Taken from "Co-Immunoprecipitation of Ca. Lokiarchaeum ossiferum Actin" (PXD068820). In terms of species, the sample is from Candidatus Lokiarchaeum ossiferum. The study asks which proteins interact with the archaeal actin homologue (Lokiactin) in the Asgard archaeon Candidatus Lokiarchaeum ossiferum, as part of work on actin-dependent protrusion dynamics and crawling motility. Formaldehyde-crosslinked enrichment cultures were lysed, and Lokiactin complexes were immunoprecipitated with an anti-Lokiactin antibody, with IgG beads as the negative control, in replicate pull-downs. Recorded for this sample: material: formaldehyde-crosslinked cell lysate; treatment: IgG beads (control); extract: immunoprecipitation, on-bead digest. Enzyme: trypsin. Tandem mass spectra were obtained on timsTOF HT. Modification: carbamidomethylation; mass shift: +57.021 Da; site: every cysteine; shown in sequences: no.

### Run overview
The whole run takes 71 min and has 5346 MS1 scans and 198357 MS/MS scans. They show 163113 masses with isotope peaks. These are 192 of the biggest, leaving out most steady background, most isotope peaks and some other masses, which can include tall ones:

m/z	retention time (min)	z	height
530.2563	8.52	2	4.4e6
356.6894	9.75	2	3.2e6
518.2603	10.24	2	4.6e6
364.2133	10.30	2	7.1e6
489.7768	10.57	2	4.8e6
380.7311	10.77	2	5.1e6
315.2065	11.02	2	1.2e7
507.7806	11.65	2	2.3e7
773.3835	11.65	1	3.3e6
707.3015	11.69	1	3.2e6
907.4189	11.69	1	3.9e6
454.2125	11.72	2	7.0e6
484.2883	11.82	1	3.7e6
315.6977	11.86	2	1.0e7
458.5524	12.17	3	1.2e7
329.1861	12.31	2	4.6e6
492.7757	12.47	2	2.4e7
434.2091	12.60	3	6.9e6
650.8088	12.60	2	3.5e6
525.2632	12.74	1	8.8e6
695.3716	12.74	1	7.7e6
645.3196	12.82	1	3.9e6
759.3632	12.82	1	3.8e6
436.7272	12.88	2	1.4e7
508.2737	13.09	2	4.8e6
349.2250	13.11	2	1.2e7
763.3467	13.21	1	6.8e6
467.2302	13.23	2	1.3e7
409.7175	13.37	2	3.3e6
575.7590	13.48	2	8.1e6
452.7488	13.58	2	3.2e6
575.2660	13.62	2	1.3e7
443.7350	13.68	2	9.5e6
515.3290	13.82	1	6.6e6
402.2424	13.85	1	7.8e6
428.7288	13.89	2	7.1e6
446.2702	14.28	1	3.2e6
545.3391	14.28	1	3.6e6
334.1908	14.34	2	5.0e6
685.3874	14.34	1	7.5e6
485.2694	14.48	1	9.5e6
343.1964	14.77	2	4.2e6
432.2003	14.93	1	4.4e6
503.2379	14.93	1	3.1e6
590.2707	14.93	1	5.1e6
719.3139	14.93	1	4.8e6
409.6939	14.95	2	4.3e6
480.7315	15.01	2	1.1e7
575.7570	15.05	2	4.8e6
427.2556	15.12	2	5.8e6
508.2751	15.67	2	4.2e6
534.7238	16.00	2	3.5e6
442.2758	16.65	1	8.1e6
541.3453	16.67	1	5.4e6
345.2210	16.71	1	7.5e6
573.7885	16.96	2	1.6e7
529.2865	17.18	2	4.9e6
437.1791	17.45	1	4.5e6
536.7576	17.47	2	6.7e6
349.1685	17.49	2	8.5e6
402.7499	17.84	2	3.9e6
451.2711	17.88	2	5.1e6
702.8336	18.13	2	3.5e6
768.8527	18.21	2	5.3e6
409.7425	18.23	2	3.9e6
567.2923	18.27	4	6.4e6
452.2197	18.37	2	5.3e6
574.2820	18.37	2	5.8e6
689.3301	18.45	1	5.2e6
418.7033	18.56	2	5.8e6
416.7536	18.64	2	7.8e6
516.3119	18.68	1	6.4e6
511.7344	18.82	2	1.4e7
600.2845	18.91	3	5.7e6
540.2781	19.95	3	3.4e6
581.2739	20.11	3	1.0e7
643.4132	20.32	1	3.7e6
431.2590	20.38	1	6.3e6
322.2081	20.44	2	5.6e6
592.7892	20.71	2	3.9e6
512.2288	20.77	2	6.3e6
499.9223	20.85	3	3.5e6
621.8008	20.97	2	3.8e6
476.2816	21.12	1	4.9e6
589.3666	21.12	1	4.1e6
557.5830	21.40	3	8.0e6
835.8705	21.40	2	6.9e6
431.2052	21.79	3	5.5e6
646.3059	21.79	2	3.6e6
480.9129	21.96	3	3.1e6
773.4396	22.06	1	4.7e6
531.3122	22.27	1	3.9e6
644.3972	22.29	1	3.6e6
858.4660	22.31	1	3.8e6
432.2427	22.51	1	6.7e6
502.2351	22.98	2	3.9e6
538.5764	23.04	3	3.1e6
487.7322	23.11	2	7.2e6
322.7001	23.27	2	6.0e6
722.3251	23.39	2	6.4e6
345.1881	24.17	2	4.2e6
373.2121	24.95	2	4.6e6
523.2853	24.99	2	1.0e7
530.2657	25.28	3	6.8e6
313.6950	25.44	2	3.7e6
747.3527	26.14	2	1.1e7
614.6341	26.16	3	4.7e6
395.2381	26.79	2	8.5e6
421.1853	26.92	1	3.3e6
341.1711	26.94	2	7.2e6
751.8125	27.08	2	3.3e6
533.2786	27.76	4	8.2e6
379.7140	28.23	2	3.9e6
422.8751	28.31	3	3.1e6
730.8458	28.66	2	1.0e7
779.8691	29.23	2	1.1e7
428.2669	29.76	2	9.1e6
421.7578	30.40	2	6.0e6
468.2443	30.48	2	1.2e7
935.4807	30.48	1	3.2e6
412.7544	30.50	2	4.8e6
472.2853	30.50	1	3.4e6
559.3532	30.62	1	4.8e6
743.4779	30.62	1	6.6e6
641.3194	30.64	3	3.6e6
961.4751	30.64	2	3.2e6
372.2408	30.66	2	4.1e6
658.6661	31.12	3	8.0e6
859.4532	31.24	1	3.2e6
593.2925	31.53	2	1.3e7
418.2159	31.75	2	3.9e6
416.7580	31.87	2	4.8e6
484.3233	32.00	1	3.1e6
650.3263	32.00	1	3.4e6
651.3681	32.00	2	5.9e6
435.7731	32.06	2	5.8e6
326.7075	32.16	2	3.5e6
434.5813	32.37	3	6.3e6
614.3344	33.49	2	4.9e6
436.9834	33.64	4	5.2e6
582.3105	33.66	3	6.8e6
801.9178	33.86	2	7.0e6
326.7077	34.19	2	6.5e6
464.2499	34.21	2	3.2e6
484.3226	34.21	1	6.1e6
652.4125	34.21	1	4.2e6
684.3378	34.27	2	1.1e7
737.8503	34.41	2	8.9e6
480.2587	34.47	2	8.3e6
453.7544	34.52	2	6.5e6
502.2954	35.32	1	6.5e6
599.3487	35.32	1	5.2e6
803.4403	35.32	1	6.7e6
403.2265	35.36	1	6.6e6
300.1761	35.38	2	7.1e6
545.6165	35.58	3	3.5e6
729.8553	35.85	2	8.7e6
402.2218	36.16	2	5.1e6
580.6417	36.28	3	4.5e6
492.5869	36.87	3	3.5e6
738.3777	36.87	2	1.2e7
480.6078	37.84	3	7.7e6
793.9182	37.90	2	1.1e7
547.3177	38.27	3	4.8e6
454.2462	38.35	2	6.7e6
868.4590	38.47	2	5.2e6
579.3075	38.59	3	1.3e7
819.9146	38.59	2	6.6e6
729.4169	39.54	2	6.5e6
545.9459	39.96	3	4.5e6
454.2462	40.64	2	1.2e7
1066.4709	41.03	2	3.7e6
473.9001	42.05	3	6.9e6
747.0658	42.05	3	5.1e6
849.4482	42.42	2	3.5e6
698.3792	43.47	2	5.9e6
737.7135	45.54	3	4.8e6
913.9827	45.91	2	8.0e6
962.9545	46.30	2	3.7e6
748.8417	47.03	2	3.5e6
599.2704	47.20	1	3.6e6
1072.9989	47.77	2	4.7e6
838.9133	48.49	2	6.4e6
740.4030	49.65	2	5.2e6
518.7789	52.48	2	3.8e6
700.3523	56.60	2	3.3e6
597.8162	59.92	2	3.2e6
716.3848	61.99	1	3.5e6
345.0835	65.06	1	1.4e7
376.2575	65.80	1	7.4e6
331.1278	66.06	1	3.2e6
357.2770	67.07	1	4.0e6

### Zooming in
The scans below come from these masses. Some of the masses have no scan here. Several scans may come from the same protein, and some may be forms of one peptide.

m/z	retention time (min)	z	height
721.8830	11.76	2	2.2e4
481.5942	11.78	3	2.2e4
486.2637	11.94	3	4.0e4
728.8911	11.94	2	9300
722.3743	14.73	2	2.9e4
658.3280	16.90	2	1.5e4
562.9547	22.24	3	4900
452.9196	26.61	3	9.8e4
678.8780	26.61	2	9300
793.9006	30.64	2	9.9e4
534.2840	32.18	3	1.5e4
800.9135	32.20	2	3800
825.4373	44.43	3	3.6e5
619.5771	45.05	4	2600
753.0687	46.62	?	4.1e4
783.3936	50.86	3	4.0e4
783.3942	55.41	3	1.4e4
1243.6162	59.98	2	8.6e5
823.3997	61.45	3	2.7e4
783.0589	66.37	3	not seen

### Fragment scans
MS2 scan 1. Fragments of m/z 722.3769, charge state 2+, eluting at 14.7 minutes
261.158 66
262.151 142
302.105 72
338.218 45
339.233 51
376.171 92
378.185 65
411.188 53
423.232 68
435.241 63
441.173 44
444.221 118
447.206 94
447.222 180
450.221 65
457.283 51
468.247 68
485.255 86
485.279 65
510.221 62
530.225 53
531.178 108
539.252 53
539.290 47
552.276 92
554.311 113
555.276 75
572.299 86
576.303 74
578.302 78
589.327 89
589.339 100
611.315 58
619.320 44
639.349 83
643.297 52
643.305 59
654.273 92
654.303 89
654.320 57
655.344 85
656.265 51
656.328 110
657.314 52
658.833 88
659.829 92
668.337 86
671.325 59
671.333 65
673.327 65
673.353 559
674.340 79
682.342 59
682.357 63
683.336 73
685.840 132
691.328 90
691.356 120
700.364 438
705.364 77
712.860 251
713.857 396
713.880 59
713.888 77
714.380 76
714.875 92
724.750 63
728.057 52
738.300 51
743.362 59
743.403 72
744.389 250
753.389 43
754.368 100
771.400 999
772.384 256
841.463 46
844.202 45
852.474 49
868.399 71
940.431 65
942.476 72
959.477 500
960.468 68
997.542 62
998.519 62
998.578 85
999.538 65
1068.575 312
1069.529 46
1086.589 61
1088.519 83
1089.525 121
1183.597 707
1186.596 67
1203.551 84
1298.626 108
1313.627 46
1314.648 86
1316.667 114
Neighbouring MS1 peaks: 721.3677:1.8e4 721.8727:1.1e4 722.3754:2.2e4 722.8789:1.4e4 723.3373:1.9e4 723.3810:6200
Explained peaks: no ion series assigned
ID: unknown

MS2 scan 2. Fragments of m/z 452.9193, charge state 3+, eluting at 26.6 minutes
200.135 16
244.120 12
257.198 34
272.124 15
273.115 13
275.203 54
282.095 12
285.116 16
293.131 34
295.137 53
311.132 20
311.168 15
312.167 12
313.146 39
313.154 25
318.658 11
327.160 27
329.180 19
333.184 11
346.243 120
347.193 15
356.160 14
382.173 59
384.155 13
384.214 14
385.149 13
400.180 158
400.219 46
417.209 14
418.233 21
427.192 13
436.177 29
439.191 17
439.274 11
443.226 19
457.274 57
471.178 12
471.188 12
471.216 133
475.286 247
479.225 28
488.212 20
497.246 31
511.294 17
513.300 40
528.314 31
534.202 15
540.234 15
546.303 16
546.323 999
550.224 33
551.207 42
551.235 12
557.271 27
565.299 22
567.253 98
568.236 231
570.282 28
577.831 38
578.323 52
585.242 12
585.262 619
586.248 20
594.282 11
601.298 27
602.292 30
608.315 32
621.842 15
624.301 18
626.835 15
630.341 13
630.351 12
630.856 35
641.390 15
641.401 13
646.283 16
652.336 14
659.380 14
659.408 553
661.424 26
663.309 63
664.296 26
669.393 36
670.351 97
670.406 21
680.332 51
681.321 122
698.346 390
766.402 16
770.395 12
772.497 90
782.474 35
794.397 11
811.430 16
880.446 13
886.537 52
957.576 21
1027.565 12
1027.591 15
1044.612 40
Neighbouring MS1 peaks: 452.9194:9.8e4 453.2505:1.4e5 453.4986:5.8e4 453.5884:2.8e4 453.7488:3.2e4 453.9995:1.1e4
Explained peaks: y2-H2O (257.198) | int AEA (272.124) | y2 (275.203) | b3-H2O (295.137) | int EAK-H2O (311.168) | b3 (313.154) | int EAK (329.180) | y3 (346.243) | b4-H2O (382.173) | b4 (400.180) | int AEAK (400.219) | a5 (443.226) | y4-H2O (457.274) | b5 (471.216) | y4 (475.286) | y5-H2O (528.314) | y5 (546.323) | b6-H2O (567.253) | b6-NH3 (568.236) | y11-H2O++ (577.831) | y11-NH3++ (578.323) | b6 (585.262) | y12-NH3++ (621.842) | y12++ (630.351) | y6-H2O (641.401) | y6 (659.408) | a7 (670.351) | b7-H2O (680.332) | b7-NH3 (681.321) | b7 (698.346) | y7 (772.497) | b8-NH3 (794.397) | b8 (811.430) | y8 (886.537) | y9 (957.576) | y10-NH3 (1027.565) | y10 (1044.612)
ID: PSQSANLLAEAKK
How sure: 0.99
From: Immunoglobulin G-binding protein A (spa, P38507, Staphylococcus aureus), a common contaminant

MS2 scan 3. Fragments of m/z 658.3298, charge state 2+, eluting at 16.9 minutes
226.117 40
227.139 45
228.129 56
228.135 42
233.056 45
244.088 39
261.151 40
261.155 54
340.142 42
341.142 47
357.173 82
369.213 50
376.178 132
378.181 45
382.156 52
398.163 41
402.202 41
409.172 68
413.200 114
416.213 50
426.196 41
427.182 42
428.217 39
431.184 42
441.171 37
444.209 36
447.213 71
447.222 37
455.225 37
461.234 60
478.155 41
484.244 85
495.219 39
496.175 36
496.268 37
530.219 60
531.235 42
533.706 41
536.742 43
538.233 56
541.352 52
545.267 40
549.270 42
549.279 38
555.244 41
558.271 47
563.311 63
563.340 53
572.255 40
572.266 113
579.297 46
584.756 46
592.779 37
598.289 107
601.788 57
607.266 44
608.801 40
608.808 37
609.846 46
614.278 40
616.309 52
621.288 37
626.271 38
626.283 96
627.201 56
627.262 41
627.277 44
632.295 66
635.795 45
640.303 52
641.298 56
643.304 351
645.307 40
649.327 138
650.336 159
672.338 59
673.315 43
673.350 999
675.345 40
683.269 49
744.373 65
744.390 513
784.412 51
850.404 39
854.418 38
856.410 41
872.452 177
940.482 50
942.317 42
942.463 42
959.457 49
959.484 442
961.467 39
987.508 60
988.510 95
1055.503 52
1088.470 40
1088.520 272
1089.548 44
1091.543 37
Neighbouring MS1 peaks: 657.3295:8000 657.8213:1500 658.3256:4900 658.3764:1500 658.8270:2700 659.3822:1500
Explained peaks: no ion series assigned
ID: no peptide assigned

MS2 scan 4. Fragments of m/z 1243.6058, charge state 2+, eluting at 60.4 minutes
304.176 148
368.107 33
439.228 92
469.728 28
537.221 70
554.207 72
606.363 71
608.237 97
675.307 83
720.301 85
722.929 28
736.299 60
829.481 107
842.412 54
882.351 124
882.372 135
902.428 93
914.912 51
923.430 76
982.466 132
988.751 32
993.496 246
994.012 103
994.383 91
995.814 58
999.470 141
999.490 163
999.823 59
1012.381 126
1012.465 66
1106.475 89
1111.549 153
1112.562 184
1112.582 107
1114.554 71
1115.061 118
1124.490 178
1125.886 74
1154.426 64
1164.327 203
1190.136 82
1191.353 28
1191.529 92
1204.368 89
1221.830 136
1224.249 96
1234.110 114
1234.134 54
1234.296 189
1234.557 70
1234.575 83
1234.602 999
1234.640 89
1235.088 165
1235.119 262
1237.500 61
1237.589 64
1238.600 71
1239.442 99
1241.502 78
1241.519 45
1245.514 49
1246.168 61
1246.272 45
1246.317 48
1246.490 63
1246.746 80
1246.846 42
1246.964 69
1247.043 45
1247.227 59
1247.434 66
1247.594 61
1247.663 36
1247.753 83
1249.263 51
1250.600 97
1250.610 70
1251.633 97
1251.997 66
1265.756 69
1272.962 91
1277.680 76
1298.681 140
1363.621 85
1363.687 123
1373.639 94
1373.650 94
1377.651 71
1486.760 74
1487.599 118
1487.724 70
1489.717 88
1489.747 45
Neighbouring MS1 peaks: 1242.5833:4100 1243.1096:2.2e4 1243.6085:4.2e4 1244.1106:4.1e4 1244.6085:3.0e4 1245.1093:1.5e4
Explained peaks: int PNLN (439.228) | y5 (675.307) | b7 (882.372) | y7 (902.428) | y8-NH3 (982.466) | y16++ (993.496) | b8-NH3 (994.383) | y8 (999.490) | b9-H2O (1106.475) | y9 (1112.562) | y18++ (1115.061) | b9 (1124.490) | prec-H2O++ (1234.602) | prec-NH3++ (1235.088) | b10 (1237.589) | b10 13C (1238.600) | b12 (1487.724)
ID: EQQN(deam)AFYEILHLPNLNEEQR
How sure: 0.25
Could also be: EQ(deam)QNAFYEILHLPNLNEEQR - 0.20; EQQ(deam)NAFYEILHLPNLNEEQR - 0.10; none of these - 0.45
From: Immunoglobulin G-binding protein A (spa, P38507, Staphylococcus aureus), a common contaminant, if the peptide is right

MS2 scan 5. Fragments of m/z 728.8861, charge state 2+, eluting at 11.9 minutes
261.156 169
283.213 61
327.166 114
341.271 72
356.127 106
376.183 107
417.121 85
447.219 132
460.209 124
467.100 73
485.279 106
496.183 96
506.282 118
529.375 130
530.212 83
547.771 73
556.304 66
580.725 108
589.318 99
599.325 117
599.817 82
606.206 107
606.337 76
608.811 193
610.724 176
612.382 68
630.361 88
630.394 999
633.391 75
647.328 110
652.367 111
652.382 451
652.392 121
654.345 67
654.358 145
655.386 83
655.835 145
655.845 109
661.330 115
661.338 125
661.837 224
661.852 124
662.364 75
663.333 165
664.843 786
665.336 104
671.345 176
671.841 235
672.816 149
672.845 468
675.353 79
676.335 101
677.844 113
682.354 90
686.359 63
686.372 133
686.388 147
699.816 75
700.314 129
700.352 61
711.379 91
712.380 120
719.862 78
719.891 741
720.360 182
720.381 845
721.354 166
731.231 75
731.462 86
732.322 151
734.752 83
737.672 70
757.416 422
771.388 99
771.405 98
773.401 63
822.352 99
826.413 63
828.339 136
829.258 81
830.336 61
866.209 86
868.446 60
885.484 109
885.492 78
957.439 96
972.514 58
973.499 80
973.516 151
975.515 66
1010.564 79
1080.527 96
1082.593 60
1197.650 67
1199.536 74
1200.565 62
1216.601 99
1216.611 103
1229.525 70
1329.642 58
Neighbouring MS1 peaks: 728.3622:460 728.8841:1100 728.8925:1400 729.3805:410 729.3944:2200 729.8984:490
Explained peaks: y2 (261.156) | y3 (376.183) | y4 (447.219) | b4 (485.279) | b12-NH3++ (647.328) | b12++ (655.835) | y12++ (664.843) | b6-H2O (682.354) | y6 (686.388) | b6 (700.352) | prec-H2O++ (719.891) | prec-NH3++ (720.381) | y7 (757.416) | b7 (771.405) | b8 (868.446) | y8 (885.484) | y9 (972.514) | b9 (1010.564)
ID: KLNESQAPK(me)ADNK
How sure: 0.85
Could also be: none of these - 0.15
From: Immunoglobulin G-binding protein A (spa, P38507, Staphylococcus aureus), a common contaminant

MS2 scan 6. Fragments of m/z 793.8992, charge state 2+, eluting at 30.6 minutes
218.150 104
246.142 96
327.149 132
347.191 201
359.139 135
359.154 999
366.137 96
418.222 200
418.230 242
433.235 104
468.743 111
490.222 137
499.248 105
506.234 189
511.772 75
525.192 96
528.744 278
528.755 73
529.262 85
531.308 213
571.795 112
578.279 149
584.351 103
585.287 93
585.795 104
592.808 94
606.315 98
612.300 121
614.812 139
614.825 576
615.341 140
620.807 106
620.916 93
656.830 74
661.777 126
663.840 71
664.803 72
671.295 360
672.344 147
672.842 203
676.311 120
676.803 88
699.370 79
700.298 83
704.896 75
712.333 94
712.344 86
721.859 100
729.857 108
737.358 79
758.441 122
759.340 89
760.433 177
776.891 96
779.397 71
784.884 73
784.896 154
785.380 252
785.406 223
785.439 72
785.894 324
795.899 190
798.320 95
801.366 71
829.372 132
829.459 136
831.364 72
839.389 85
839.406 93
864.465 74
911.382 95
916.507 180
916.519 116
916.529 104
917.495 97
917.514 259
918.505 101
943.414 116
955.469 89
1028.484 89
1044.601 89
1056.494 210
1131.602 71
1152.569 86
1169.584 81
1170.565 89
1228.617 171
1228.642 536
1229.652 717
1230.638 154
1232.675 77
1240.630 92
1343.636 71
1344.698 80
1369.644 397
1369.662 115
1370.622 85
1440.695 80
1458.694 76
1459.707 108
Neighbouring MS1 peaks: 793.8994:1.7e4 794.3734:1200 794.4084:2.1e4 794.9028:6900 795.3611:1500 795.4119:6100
Explained peaks: y2 (218.150) | y3 (347.191) | b3 (359.154) | y4 (418.230) | b10++ (528.755) | y5 (531.308) | b11++ (585.287) | y12-NH3++ (606.315) | b12-NH3++ (612.300) | y12++ (614.825) | b12++ (620.807) | y13-NH3++ (663.840) | b6 (671.295) | y13++ (672.344) | y13++ 13C (672.842) | b14-NH3++ (712.344) | y14++ (729.857) | y7 (758.441) | prec-H2O++ (784.896) | prec-NH3++ (785.380) | b8 (829.372) | y9 (916.507) | b9 (943.414) | b10 (1056.494) | y11 (1131.602) | b11-NH3 (1152.569) | b11 (1169.584) | y12 (1228.642) | y12 13C (1229.652) | b12 (1240.630) | b13 (1369.662) | b14 (1440.695) | y14 (1458.694) | y14 13C (1459.707)
ID: KDDPSQSANLLAEAK
How sure: 0.99
From: Immunoglobulin G-binding protein A (spa, P38507, Staphylococcus aureus), a common contaminant

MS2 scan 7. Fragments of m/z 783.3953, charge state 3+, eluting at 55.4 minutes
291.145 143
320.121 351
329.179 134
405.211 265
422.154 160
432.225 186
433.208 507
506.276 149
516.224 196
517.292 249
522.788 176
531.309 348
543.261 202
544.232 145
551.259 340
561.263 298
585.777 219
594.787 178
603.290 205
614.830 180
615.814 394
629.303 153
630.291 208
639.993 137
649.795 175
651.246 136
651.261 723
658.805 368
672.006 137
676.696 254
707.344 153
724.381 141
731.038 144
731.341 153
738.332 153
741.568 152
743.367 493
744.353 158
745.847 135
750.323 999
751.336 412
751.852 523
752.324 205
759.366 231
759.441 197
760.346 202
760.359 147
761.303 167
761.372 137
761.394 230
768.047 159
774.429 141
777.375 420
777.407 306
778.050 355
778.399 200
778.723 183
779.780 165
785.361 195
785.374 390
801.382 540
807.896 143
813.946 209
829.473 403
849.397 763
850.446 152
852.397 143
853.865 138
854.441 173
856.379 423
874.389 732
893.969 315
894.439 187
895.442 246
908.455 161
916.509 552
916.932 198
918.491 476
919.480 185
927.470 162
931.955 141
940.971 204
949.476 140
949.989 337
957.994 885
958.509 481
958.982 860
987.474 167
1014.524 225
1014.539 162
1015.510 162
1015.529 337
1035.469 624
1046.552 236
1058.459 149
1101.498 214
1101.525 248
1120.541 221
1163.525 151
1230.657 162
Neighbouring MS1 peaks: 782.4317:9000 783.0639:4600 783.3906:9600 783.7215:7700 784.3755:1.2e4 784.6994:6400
Explained peaks: b3 (320.121) | y3-H2O (329.179) | a4 (405.211) | b4 (433.208) | y10++ (522.788) | y5 (531.309) | b5-H2O (544.232) | y12++ (614.830) | b7-H2O (744.353) | b14-H2O++ (751.336) | b14++ (760.346) | prec-H2O+++ (777.375) | y8 (829.473) | y16++ (850.446) | y17++ (893.969) | y9 (916.509) | y18-H2O++ (949.476) | b9-H2O (987.474) | b21++ (1101.525)
ID: N(deam)GFIQ(deam)SLKDDPSQSANLLAEAK
How sure: 0.45
Could also be: N(deam)GFIQSLKDDPSQ(deam)SANLLAEAK - 0.30; none of these - 0.25
From: Immunoglobulin G-binding protein A (spa, P38507, Staphylococcus aureus), a common contaminant, if the peptide is right

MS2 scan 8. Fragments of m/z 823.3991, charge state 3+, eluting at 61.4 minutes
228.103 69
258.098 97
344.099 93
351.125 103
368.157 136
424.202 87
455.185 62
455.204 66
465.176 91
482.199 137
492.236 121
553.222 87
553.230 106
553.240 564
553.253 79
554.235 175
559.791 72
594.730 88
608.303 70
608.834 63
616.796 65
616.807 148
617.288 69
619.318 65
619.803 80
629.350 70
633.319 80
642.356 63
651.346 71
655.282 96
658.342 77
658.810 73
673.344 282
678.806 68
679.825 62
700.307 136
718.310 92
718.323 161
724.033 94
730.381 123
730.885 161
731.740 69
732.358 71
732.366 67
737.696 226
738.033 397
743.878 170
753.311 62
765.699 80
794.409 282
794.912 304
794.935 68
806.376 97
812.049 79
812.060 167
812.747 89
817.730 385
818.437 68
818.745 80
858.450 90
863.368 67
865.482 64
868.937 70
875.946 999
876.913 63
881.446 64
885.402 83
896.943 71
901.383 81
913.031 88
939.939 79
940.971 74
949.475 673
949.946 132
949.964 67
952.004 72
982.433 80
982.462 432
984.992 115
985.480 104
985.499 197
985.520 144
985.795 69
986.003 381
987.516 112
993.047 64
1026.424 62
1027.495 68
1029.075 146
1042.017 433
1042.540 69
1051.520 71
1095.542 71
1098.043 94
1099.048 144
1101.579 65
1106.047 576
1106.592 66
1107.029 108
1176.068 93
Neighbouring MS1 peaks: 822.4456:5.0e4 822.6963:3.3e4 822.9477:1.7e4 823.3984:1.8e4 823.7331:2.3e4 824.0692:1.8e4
Explained peaks: b3-H2O (368.157) | b4-H2O (482.199) | b5-H2O (553.240) | y10++ (616.807) | y11++ (673.344) | b11-NH3++ (678.806) | b6-H2O (700.307) | b6 (718.310) | y18+++ (737.696) | y18+++ 13C (738.033) | b12++ (743.878) | y13++ (794.409) | y13++ 13C (794.912) | prec-NH3+++ (817.730) | b7-H2O (863.368) | y14++ (875.946) | y7 (885.402) | y15-NH3++ (940.971) | y15++ (949.475) | y8 (982.462) | y16++ (984.992) | y16++ 13C (985.499) | y16++ 13C2 (986.003) | y17++ (1042.017) | y9 (1095.542) | y18++ (1106.047)
ID: EQQNAFYEILHLPN(-nh3)LNEEQR
How sure: 0.25
Could also be: EQQNAFYEILHLPNLN(-nh3)EEQR - 0.25; EQQNAFYEILHLPNLNEEQ(-nh3)R - 0.20; none of these - 0.30
From: Immunoglobulin G-binding protein A (spa, P38507, Staphylococcus aureus), a common contaminant, if the peptide is right

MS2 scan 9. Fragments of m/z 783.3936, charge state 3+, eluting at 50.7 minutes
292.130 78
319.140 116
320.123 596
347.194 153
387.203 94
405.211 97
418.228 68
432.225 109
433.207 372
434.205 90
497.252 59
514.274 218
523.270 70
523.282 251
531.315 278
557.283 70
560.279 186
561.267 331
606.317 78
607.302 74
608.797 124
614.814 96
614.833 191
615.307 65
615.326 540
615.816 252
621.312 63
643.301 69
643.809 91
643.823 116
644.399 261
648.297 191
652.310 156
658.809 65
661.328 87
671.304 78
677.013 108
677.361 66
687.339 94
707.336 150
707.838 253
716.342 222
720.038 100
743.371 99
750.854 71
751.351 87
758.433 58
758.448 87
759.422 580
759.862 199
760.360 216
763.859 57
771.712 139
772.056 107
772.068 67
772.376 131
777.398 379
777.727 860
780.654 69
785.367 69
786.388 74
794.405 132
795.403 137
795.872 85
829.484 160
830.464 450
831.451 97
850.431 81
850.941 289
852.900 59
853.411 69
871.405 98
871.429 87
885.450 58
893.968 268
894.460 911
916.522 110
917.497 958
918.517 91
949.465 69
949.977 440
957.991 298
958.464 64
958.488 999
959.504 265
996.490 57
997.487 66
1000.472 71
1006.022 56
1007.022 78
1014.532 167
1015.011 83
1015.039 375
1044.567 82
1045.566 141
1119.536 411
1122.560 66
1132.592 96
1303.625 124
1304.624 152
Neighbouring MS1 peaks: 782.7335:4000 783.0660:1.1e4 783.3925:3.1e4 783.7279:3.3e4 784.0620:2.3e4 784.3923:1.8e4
Compared with scan 6, the neutral mass is about 761.38 Da heavier. Recurring here: scan 6's y3, y4 and y5.
Explained peaks: a3 (292.130) | b3 (320.123) | y3 (347.194) | y4 (418.228) | b4 (433.207) | y10-H2O++ (514.274) | y10++ (523.282) | y5 (531.315) | b10++ (560.279) | b5 (561.267) | y12-H2O++ (606.317) | b11++ (608.797) | y12++ (615.326) | b12-H2O++ (643.301) | b12-NH3++ (643.809) | y6 (644.399) | b6 (648.297) | b12++ (652.310) | b13-H2O++ (707.336) | b13-NH3++ (707.838) | b13++ (716.342) | b7-H2O (743.371) | b14-H2O++ (750.854) | b14-NH3++ (751.351) | y7 (759.422) | b14++ (759.862) | b14++ 13C (760.360) | prec-H2O+++ (777.398) | prec-NH3+++ (777.727) | y15++ (794.405) | y8 (830.464) | y16++ (850.941) | b16++ (852.900) | y17-H2O++ (885.450) | y17++ (894.460) | y9 (917.497) | y18-H2O++ (949.465) | y18-NH3++ (949.977) | y18++ (958.488) | y19-H2O++ (1006.022) | y19++ (1015.039) | y10 (1045.566) | b10 (1119.536) | y11 (1132.592) | b12 (1303.625) | b12 13C (1304.624)
ID: N(deam)GFIQSLKDDPSQSAN(deam)LLAEAK
How sure: 0.98
From: Immunoglobulin G-binding protein A (spa, P38507, Staphylococcus aureus), a common contaminant

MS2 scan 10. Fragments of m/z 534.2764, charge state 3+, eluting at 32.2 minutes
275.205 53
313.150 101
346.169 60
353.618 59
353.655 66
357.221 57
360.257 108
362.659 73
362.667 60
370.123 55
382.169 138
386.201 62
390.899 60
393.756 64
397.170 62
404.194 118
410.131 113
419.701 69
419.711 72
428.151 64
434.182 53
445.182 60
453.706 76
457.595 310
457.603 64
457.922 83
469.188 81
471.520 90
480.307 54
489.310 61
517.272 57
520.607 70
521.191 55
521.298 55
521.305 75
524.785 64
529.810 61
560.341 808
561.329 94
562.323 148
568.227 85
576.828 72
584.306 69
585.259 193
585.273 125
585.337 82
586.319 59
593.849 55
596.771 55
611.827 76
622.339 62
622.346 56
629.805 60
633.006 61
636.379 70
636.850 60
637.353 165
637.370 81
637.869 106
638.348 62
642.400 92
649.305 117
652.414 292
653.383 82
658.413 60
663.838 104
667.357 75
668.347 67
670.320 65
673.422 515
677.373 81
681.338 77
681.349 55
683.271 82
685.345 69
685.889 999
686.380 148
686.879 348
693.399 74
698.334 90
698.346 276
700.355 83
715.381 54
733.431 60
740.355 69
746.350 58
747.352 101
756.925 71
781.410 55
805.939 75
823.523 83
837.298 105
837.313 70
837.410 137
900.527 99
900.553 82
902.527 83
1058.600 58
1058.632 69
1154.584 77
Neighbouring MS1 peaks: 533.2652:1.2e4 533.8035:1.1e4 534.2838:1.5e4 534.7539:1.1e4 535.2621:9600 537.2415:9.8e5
Explained peaks: int PSQ (313.150) | y3 (360.257) | y7++ (393.756) | y13+++ (457.595) | y4 (489.310) | y10-NH3++ (521.298) | y10++ (529.810) | y5 (560.341) | y11-NH3++ (585.337) | y11++ (593.849) | y12++ (637.353) | y6 (673.422) | y13-NH3++ (677.373) | b7-H2O (683.271) | y13++ (685.889) | y8 (900.553) | y10 (1058.632)
ID: DDPSQSANLLAEAK(me)K
How sure: 0.60
Could also be: DDPSQSANLLAE(me)AKK - 0.20; DDPSQSANLLAEAKK(me) - 0.05; none of these - 0.15
From: Immunoglobulin G-binding protein A (spa, P38507, Staphylococcus aureus), a common contaminant

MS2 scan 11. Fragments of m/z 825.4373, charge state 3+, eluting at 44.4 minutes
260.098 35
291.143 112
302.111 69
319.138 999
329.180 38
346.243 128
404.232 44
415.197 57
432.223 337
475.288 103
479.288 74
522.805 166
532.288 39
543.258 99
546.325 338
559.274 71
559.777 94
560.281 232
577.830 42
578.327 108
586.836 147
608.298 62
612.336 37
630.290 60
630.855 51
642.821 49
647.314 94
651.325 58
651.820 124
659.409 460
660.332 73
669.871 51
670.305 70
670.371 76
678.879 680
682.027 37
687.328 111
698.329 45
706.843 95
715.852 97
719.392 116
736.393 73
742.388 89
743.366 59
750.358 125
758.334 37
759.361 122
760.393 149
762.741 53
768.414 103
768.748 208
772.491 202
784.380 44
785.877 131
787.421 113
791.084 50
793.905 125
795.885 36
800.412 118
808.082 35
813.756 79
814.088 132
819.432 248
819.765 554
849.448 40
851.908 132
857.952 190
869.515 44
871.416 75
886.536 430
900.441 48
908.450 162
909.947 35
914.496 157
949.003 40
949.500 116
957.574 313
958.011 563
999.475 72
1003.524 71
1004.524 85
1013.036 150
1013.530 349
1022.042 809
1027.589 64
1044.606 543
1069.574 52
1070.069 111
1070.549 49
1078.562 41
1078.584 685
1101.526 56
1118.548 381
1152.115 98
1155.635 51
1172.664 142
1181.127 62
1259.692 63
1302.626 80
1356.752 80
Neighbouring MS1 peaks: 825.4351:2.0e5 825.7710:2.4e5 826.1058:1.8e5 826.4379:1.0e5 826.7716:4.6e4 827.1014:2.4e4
Compared with scan 2, the neutral mass is about 1117.55 Da heavier. Shared peaks include that scan's y3, y4, y5, y6, y7, y8, y9 and y10.
Explained peaks: a3 (291.143) | b3-NH3 (302.111) | b3 (319.138) | int IQS (329.180) | y3 (346.243) | a4 (404.232) | b4-NH3 (415.197) | b4 (432.223) | y4 (475.288) | y9++ (479.288) | y10++ (522.805) | a5 (532.288) | b5-NH3 (543.258) | y5 (546.325) | b10++ (559.777) | b5 (560.281) | y11-H2O++ (577.830) | y11-NH3++ (578.327) | y11++ (586.836) | b11++ (608.298) | b6-NH3 (630.290) | b12-H2O++ (642.821) | b6 (647.314) | b12++ (651.820) | y6 (659.409) | y13-H2O++ (669.871) | y13-NH3++ (670.371) | y13++ (678.879) | b13-H2O++ (706.843) | b13++ (715.852) | y20+++ (719.392) | y14++ (736.393) | b7-H2O (742.388) | b7-NH3 (743.366) | b14-H2O++ (750.358) | b14++ (759.361) | b7 (760.393) | y21+++ (768.414) | y21+++ 13C (768.748) | y7 (772.491) | b15-H2O++ (785.877) | y22+++ (787.421) | y15++ (793.905) | prec-H2O+++ (819.432) | prec-NH3+++ (819.765) | y16-NH3++ (849.448) | b16++ (851.908) | y16++ (857.952) | y8-NH3 (869.515) | y8 (886.536) | b17++ (908.450) | y17++ (914.496) | y18-H2O++ (949.003) | y18-NH3++ (949.500) | y9 (957.574) | y18++ (958.011) | b9 (1003.524) | b9 13C (1004.524) | y19-H2O++ (1013.036) | y19-NH3++ (1013.530) | y19++ (1022.042) | y10-NH3 (1027.589) | y10 (1044.606) | y20-H2O++ (1069.574) | y20-NH3++ (1070.069) | y20++ (1078.584) | b10-NH3 (1101.526) | b10 (1118.548) | y21++ (1152.115) | y11-NH3 (1155.635) | y11 (1172.664) | y12 (1259.692) | b12 (1302.626) | y13 (1356.752)
ID: NGFIQSLKDDPSQSANLLAEAKK
How sure: 0.99
From: Immunoglobulin G-binding protein A (spa, P38507, Staphylococcus aureus), a common contaminant

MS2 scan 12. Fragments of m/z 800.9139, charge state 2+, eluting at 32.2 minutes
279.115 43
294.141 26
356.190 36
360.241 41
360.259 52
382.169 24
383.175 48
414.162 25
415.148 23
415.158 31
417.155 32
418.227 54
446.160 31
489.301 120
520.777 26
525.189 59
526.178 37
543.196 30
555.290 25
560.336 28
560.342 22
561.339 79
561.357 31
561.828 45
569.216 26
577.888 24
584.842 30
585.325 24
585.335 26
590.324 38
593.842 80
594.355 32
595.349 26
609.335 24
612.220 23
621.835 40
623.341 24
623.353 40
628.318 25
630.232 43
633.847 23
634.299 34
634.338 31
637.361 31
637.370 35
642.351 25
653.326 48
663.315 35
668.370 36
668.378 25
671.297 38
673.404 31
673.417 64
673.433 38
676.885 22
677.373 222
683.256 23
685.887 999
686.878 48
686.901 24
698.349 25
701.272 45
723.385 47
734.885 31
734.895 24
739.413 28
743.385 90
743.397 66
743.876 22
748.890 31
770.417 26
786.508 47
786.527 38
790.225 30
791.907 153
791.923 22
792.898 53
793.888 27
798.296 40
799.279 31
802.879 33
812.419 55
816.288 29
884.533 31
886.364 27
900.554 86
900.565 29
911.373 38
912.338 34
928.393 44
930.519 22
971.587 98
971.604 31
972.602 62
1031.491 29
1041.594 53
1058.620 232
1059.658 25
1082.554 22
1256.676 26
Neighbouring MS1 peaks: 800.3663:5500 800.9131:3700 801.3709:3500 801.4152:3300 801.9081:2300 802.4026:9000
Explained peaks: y3 (360.259) | b4 (415.148) | y4 (489.301) | b5-H2O (525.189) | b5-NH3 (526.178) | b5 (543.196) | y5 (560.342) | y11-H2O++ (584.842) | y11-NH3++ (585.325) | y11++ (593.842) | b6-H2O (612.220) | b6 (630.232) | y12++ (637.361) | y6 (673.417) | y13-H2O++ (676.885) | y13-NH3++ (677.373) | b7-H2O (683.256) | y13++ (685.887) | b7 (701.272) | y14-NH3++ (734.885) | y14++ (743.397) | y7 (786.508) | prec-H2O++ (791.907) | b8-NH3 (798.296) | y8 (900.554) | b9-NH3 (911.373) | b9 (928.393) | y9 (971.587) | y10-NH3 (1041.594) | y10 (1058.620) | y12-NH3 (1256.676)
ID: DDPSQSANLLAEAK(me)K
How sure: 0.75
Could also be: DDPSQSANLLAEAKK(me) - 0.05; none of these - 0.20
From: Immunoglobulin G-binding protein A (spa, P38507, Staphylococcus aureus), a common contaminant

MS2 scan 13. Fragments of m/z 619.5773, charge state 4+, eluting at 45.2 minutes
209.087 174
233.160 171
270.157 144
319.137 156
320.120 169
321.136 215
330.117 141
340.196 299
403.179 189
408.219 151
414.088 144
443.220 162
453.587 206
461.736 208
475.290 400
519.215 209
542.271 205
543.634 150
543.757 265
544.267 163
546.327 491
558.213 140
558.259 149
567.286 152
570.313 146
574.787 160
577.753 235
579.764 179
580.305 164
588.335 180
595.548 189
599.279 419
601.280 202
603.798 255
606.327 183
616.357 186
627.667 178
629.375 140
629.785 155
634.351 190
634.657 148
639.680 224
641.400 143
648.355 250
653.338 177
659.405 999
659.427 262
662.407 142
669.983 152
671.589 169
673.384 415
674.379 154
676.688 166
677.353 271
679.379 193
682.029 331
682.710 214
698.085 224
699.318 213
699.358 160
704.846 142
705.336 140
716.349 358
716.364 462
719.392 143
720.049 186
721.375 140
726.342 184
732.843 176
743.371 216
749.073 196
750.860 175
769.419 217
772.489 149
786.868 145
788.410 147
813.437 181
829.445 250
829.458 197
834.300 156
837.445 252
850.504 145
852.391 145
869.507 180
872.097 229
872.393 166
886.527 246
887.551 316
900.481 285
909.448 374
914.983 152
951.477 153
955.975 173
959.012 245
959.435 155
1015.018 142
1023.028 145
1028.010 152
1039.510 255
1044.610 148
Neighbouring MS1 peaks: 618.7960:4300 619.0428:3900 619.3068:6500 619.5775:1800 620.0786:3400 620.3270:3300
Explained peaks: b3 (320.120) | y4 (475.290) | y5 (546.327) | y6-H2O (641.400) | y6 (659.405) | b13++ (716.349) | y20+++ (719.392) | b7-H2O (743.371) | b14-H2O++ (750.860) | y7 (772.489) | b15-NH3++ (786.868) | b16++ (852.391) | y8-NH3 (869.507) | y8 (886.527) | y10 (1044.610)
ID: N(deam)GFIQSLKDDPSQSANLLAEAKK
How sure: 0.35
Could also be: NGFIQSLKDDPSQSANLLAEAKK picked at isotope +1 - 0.30; NGFIQSLKDDPSQ(deam)SANLLAEAKK - 0.20; none of these - 0.15
From: Immunoglobulin G-binding protein A (spa, P38507, Staphylococcus aureus), a common contaminant

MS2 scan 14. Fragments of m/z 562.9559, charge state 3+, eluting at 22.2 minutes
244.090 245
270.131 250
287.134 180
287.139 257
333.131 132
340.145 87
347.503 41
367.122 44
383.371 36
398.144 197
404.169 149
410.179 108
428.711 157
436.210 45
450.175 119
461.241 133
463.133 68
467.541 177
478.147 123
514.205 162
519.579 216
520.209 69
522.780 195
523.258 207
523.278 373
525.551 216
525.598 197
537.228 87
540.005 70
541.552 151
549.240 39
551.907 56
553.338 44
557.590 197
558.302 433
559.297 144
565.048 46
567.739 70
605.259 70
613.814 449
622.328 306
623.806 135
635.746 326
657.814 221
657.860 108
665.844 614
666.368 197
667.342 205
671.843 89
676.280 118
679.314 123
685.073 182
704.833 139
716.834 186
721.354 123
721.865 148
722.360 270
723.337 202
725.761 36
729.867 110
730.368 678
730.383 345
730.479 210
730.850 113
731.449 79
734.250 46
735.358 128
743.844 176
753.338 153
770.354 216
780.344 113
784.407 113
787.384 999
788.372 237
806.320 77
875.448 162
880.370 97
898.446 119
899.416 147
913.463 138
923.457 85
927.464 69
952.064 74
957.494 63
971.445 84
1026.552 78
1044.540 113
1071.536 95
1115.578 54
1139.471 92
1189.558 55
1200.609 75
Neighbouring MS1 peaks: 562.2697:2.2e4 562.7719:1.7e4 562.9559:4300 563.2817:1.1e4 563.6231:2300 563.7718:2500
Explained peaks: no ion series assigned
ID: unknown

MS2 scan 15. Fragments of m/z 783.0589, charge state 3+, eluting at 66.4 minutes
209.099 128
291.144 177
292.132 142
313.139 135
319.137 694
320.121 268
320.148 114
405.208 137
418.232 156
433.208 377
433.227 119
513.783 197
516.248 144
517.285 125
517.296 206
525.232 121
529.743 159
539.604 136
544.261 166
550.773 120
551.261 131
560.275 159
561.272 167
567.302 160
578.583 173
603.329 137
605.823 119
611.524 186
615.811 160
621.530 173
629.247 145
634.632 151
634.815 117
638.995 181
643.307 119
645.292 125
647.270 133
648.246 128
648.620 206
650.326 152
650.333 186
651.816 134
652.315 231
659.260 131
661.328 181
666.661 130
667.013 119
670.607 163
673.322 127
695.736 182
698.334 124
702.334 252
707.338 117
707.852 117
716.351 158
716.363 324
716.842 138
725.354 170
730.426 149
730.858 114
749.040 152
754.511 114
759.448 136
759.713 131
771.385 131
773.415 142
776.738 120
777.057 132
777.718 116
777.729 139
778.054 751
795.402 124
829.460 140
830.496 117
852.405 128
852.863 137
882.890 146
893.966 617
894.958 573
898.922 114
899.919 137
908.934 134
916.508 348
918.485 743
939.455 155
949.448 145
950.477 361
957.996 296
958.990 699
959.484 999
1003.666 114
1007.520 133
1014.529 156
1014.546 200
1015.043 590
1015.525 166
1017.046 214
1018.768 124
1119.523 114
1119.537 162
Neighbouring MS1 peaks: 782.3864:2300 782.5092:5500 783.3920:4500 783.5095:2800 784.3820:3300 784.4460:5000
Explained peaks: a3 (292.132) | b3 (320.121) | y4 (418.232) | b4 (433.208) | y10-H2O++ (513.783) | b10-H2O++ (551.261) | b10++ (560.275) | b5 (561.272) | y12-H2O++ (605.823) | b12-H2O++ (643.307) | b12++ (652.315) | b13-H2O++ (707.338) | b13++ (716.351) | prec-H2O+++ (777.057) | b16++ (852.405) | y17++ (893.966) | b17-H2O++ (899.919) | b17++ (908.934) | y9 (916.508) | y18++ (957.996) | y19++ (1014.529) | b10 (1119.537)
ID: N(deam)GFIQSLKDDPSQSANLLAEAK
How sure: 0.45
Could also be: none of these - 0.55
From: Immunoglobulin G-binding protein A (spa, P38507, Staphylococcus aureus), a common contaminant, if the peptide is right

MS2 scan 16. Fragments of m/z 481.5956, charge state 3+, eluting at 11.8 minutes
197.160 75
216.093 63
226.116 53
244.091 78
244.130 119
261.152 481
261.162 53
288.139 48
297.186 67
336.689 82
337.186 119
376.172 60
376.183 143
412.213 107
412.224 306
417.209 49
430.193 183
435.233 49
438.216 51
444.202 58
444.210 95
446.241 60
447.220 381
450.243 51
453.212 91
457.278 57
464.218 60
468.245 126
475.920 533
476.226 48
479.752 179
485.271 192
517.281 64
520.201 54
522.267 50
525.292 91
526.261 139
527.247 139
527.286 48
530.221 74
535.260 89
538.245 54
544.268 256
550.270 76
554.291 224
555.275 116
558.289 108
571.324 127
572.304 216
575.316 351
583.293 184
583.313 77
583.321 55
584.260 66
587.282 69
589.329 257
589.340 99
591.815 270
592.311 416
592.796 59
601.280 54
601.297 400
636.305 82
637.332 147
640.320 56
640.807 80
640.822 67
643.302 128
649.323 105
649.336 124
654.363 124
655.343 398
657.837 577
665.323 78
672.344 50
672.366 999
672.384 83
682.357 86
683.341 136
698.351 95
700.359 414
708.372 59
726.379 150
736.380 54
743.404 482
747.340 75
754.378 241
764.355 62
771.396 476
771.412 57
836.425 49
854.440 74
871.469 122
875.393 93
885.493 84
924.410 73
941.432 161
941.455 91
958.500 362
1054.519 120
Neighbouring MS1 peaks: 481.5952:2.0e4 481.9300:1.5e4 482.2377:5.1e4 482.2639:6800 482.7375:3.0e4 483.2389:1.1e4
Relative to scan 5, this peptide measures about 13.99 Da lighter. The peaks in common include that scan's b4, b6, b7, y2, y3 and y4. Moved by the same mass, divided by the ion's charge: that scan's y9 to 958.500, y12++ to 657.837.
Explained peaks: int NE (244.091) | y2-NH3 (244.130) | y2 (261.152) | y6++ (336.689) | y3 (376.183) | y4-NH3 (430.193) | int LNES (444.210) | y4 (447.220) | a4 (457.278) | b4-NH3 (468.245) | prec-NH3+++ (475.920) | y9++ (479.752) | b4 (485.271) | b10-H2O++ (525.292) | int PKADN (526.261) | y10-H2O++ (535.260) | y10++ (544.268) | b5-H2O (554.291) | b5-NH3 (555.275) | y5-NH3 (558.289) | b5 (572.304) | y5 (575.316) | b11-NH3++ (583.293) | b11++ (591.815) | y11++ (601.297) | b12-NH3++ (640.320) | b12-NH3++ 13C (640.822) | y12-NH3++ (649.323) | y6-H2O (654.363) | y6-NH3 (655.343) | y12++ (657.837) | y6 (672.366) | b6-H2O (682.357) | b6-NH3 (683.341) | b6 (700.359) | y7-NH3 (726.379) | y7 (743.404) | b7-NH3 (754.378) | b7 (771.396) | y8-NH3 (854.440) | y8 (871.469) | y9-NH3 (941.455) | y9 (958.500)
ID: KLNESQAPKADNK
How sure: 0.99
From: Immunoglobulin G-binding protein A (spa, P38507, Staphylococcus aureus), a common contaminant

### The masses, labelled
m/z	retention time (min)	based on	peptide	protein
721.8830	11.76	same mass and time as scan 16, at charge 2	KLNESQAPKADNK	spa of Staphylococcus aureus, a contaminant
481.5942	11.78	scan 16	KLNESQAPKADNK	spa of Staphylococcus aureus, a contaminant
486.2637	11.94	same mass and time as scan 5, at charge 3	KLNESQAPK(me)ADNK	spa of Staphylococcus aureus, a contaminant
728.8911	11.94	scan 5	KLNESQAPK(me)ADNK	spa of Staphylococcus aureus, a contaminant
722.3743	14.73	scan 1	not assigned	-
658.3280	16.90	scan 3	not assigned	-
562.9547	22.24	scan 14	not assigned	-
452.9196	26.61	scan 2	PSQSANLLAEAKK	spa of Staphylococcus aureus, a contaminant
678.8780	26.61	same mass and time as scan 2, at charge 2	PSQSANLLAEAKK	spa of Staphylococcus aureus, a contaminant
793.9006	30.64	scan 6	KDDPSQSANLLAEAK	spa of Staphylococcus aureus, a contaminant
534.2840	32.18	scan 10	DDPSQSANLLAEAK(me)K (site uncertain)	spa of Staphylococcus aureus, a contaminant
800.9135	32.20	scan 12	DDPSQSANLLAEAK(me)K (site uncertain)	spa of Staphylococcus aureus, a contaminant
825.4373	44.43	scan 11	NGFIQSLKDDPSQSANLLAEAKK	spa of Staphylococcus aureus, a contaminant
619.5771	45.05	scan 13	N(deam)GFIQSLKDDPSQSANLLAEAKK (modification uncertain)	spa of Staphylococcus aureus, a contaminant
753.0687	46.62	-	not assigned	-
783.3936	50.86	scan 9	N(deam)GFIQSLKDDPSQSAN(deam)LLAEAK	spa of Staphylococcus aureus, a contaminant
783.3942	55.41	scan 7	N(deam)GFIQ(deam)SLKDDPSQSANLLAEAK (only a guess)	spa of Staphylococcus aureus, a contaminant, if the peptide is right
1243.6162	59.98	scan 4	EQQN(deam)AFYEILHLPNLNEEQR (only a guess)	spa of Staphylococcus aureus, a contaminant, if the peptide is right
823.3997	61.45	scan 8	EQQNAFYEILHLPN(-nh3)LNEEQR (only a guess)	spa of Staphylococcus aureus, a contaminant, if the peptide is right
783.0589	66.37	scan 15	N(deam)GFIQSLKDDPSQSANLLAEAK (only a guess)	spa of Staphylococcus aureus, a contaminant, if the peptide is right

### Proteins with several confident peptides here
- Scans 2, 5, 6, 9, 10, 11, 12, 13 and 16: 6 peptides of Immunoglobulin G-binding protein A (spa, P38507, Staphylococcus aureus), a common contaminant. These scans cover residues 181-215 of its 508 residues. Scans 4, 7, 8 and 15 may belong here too.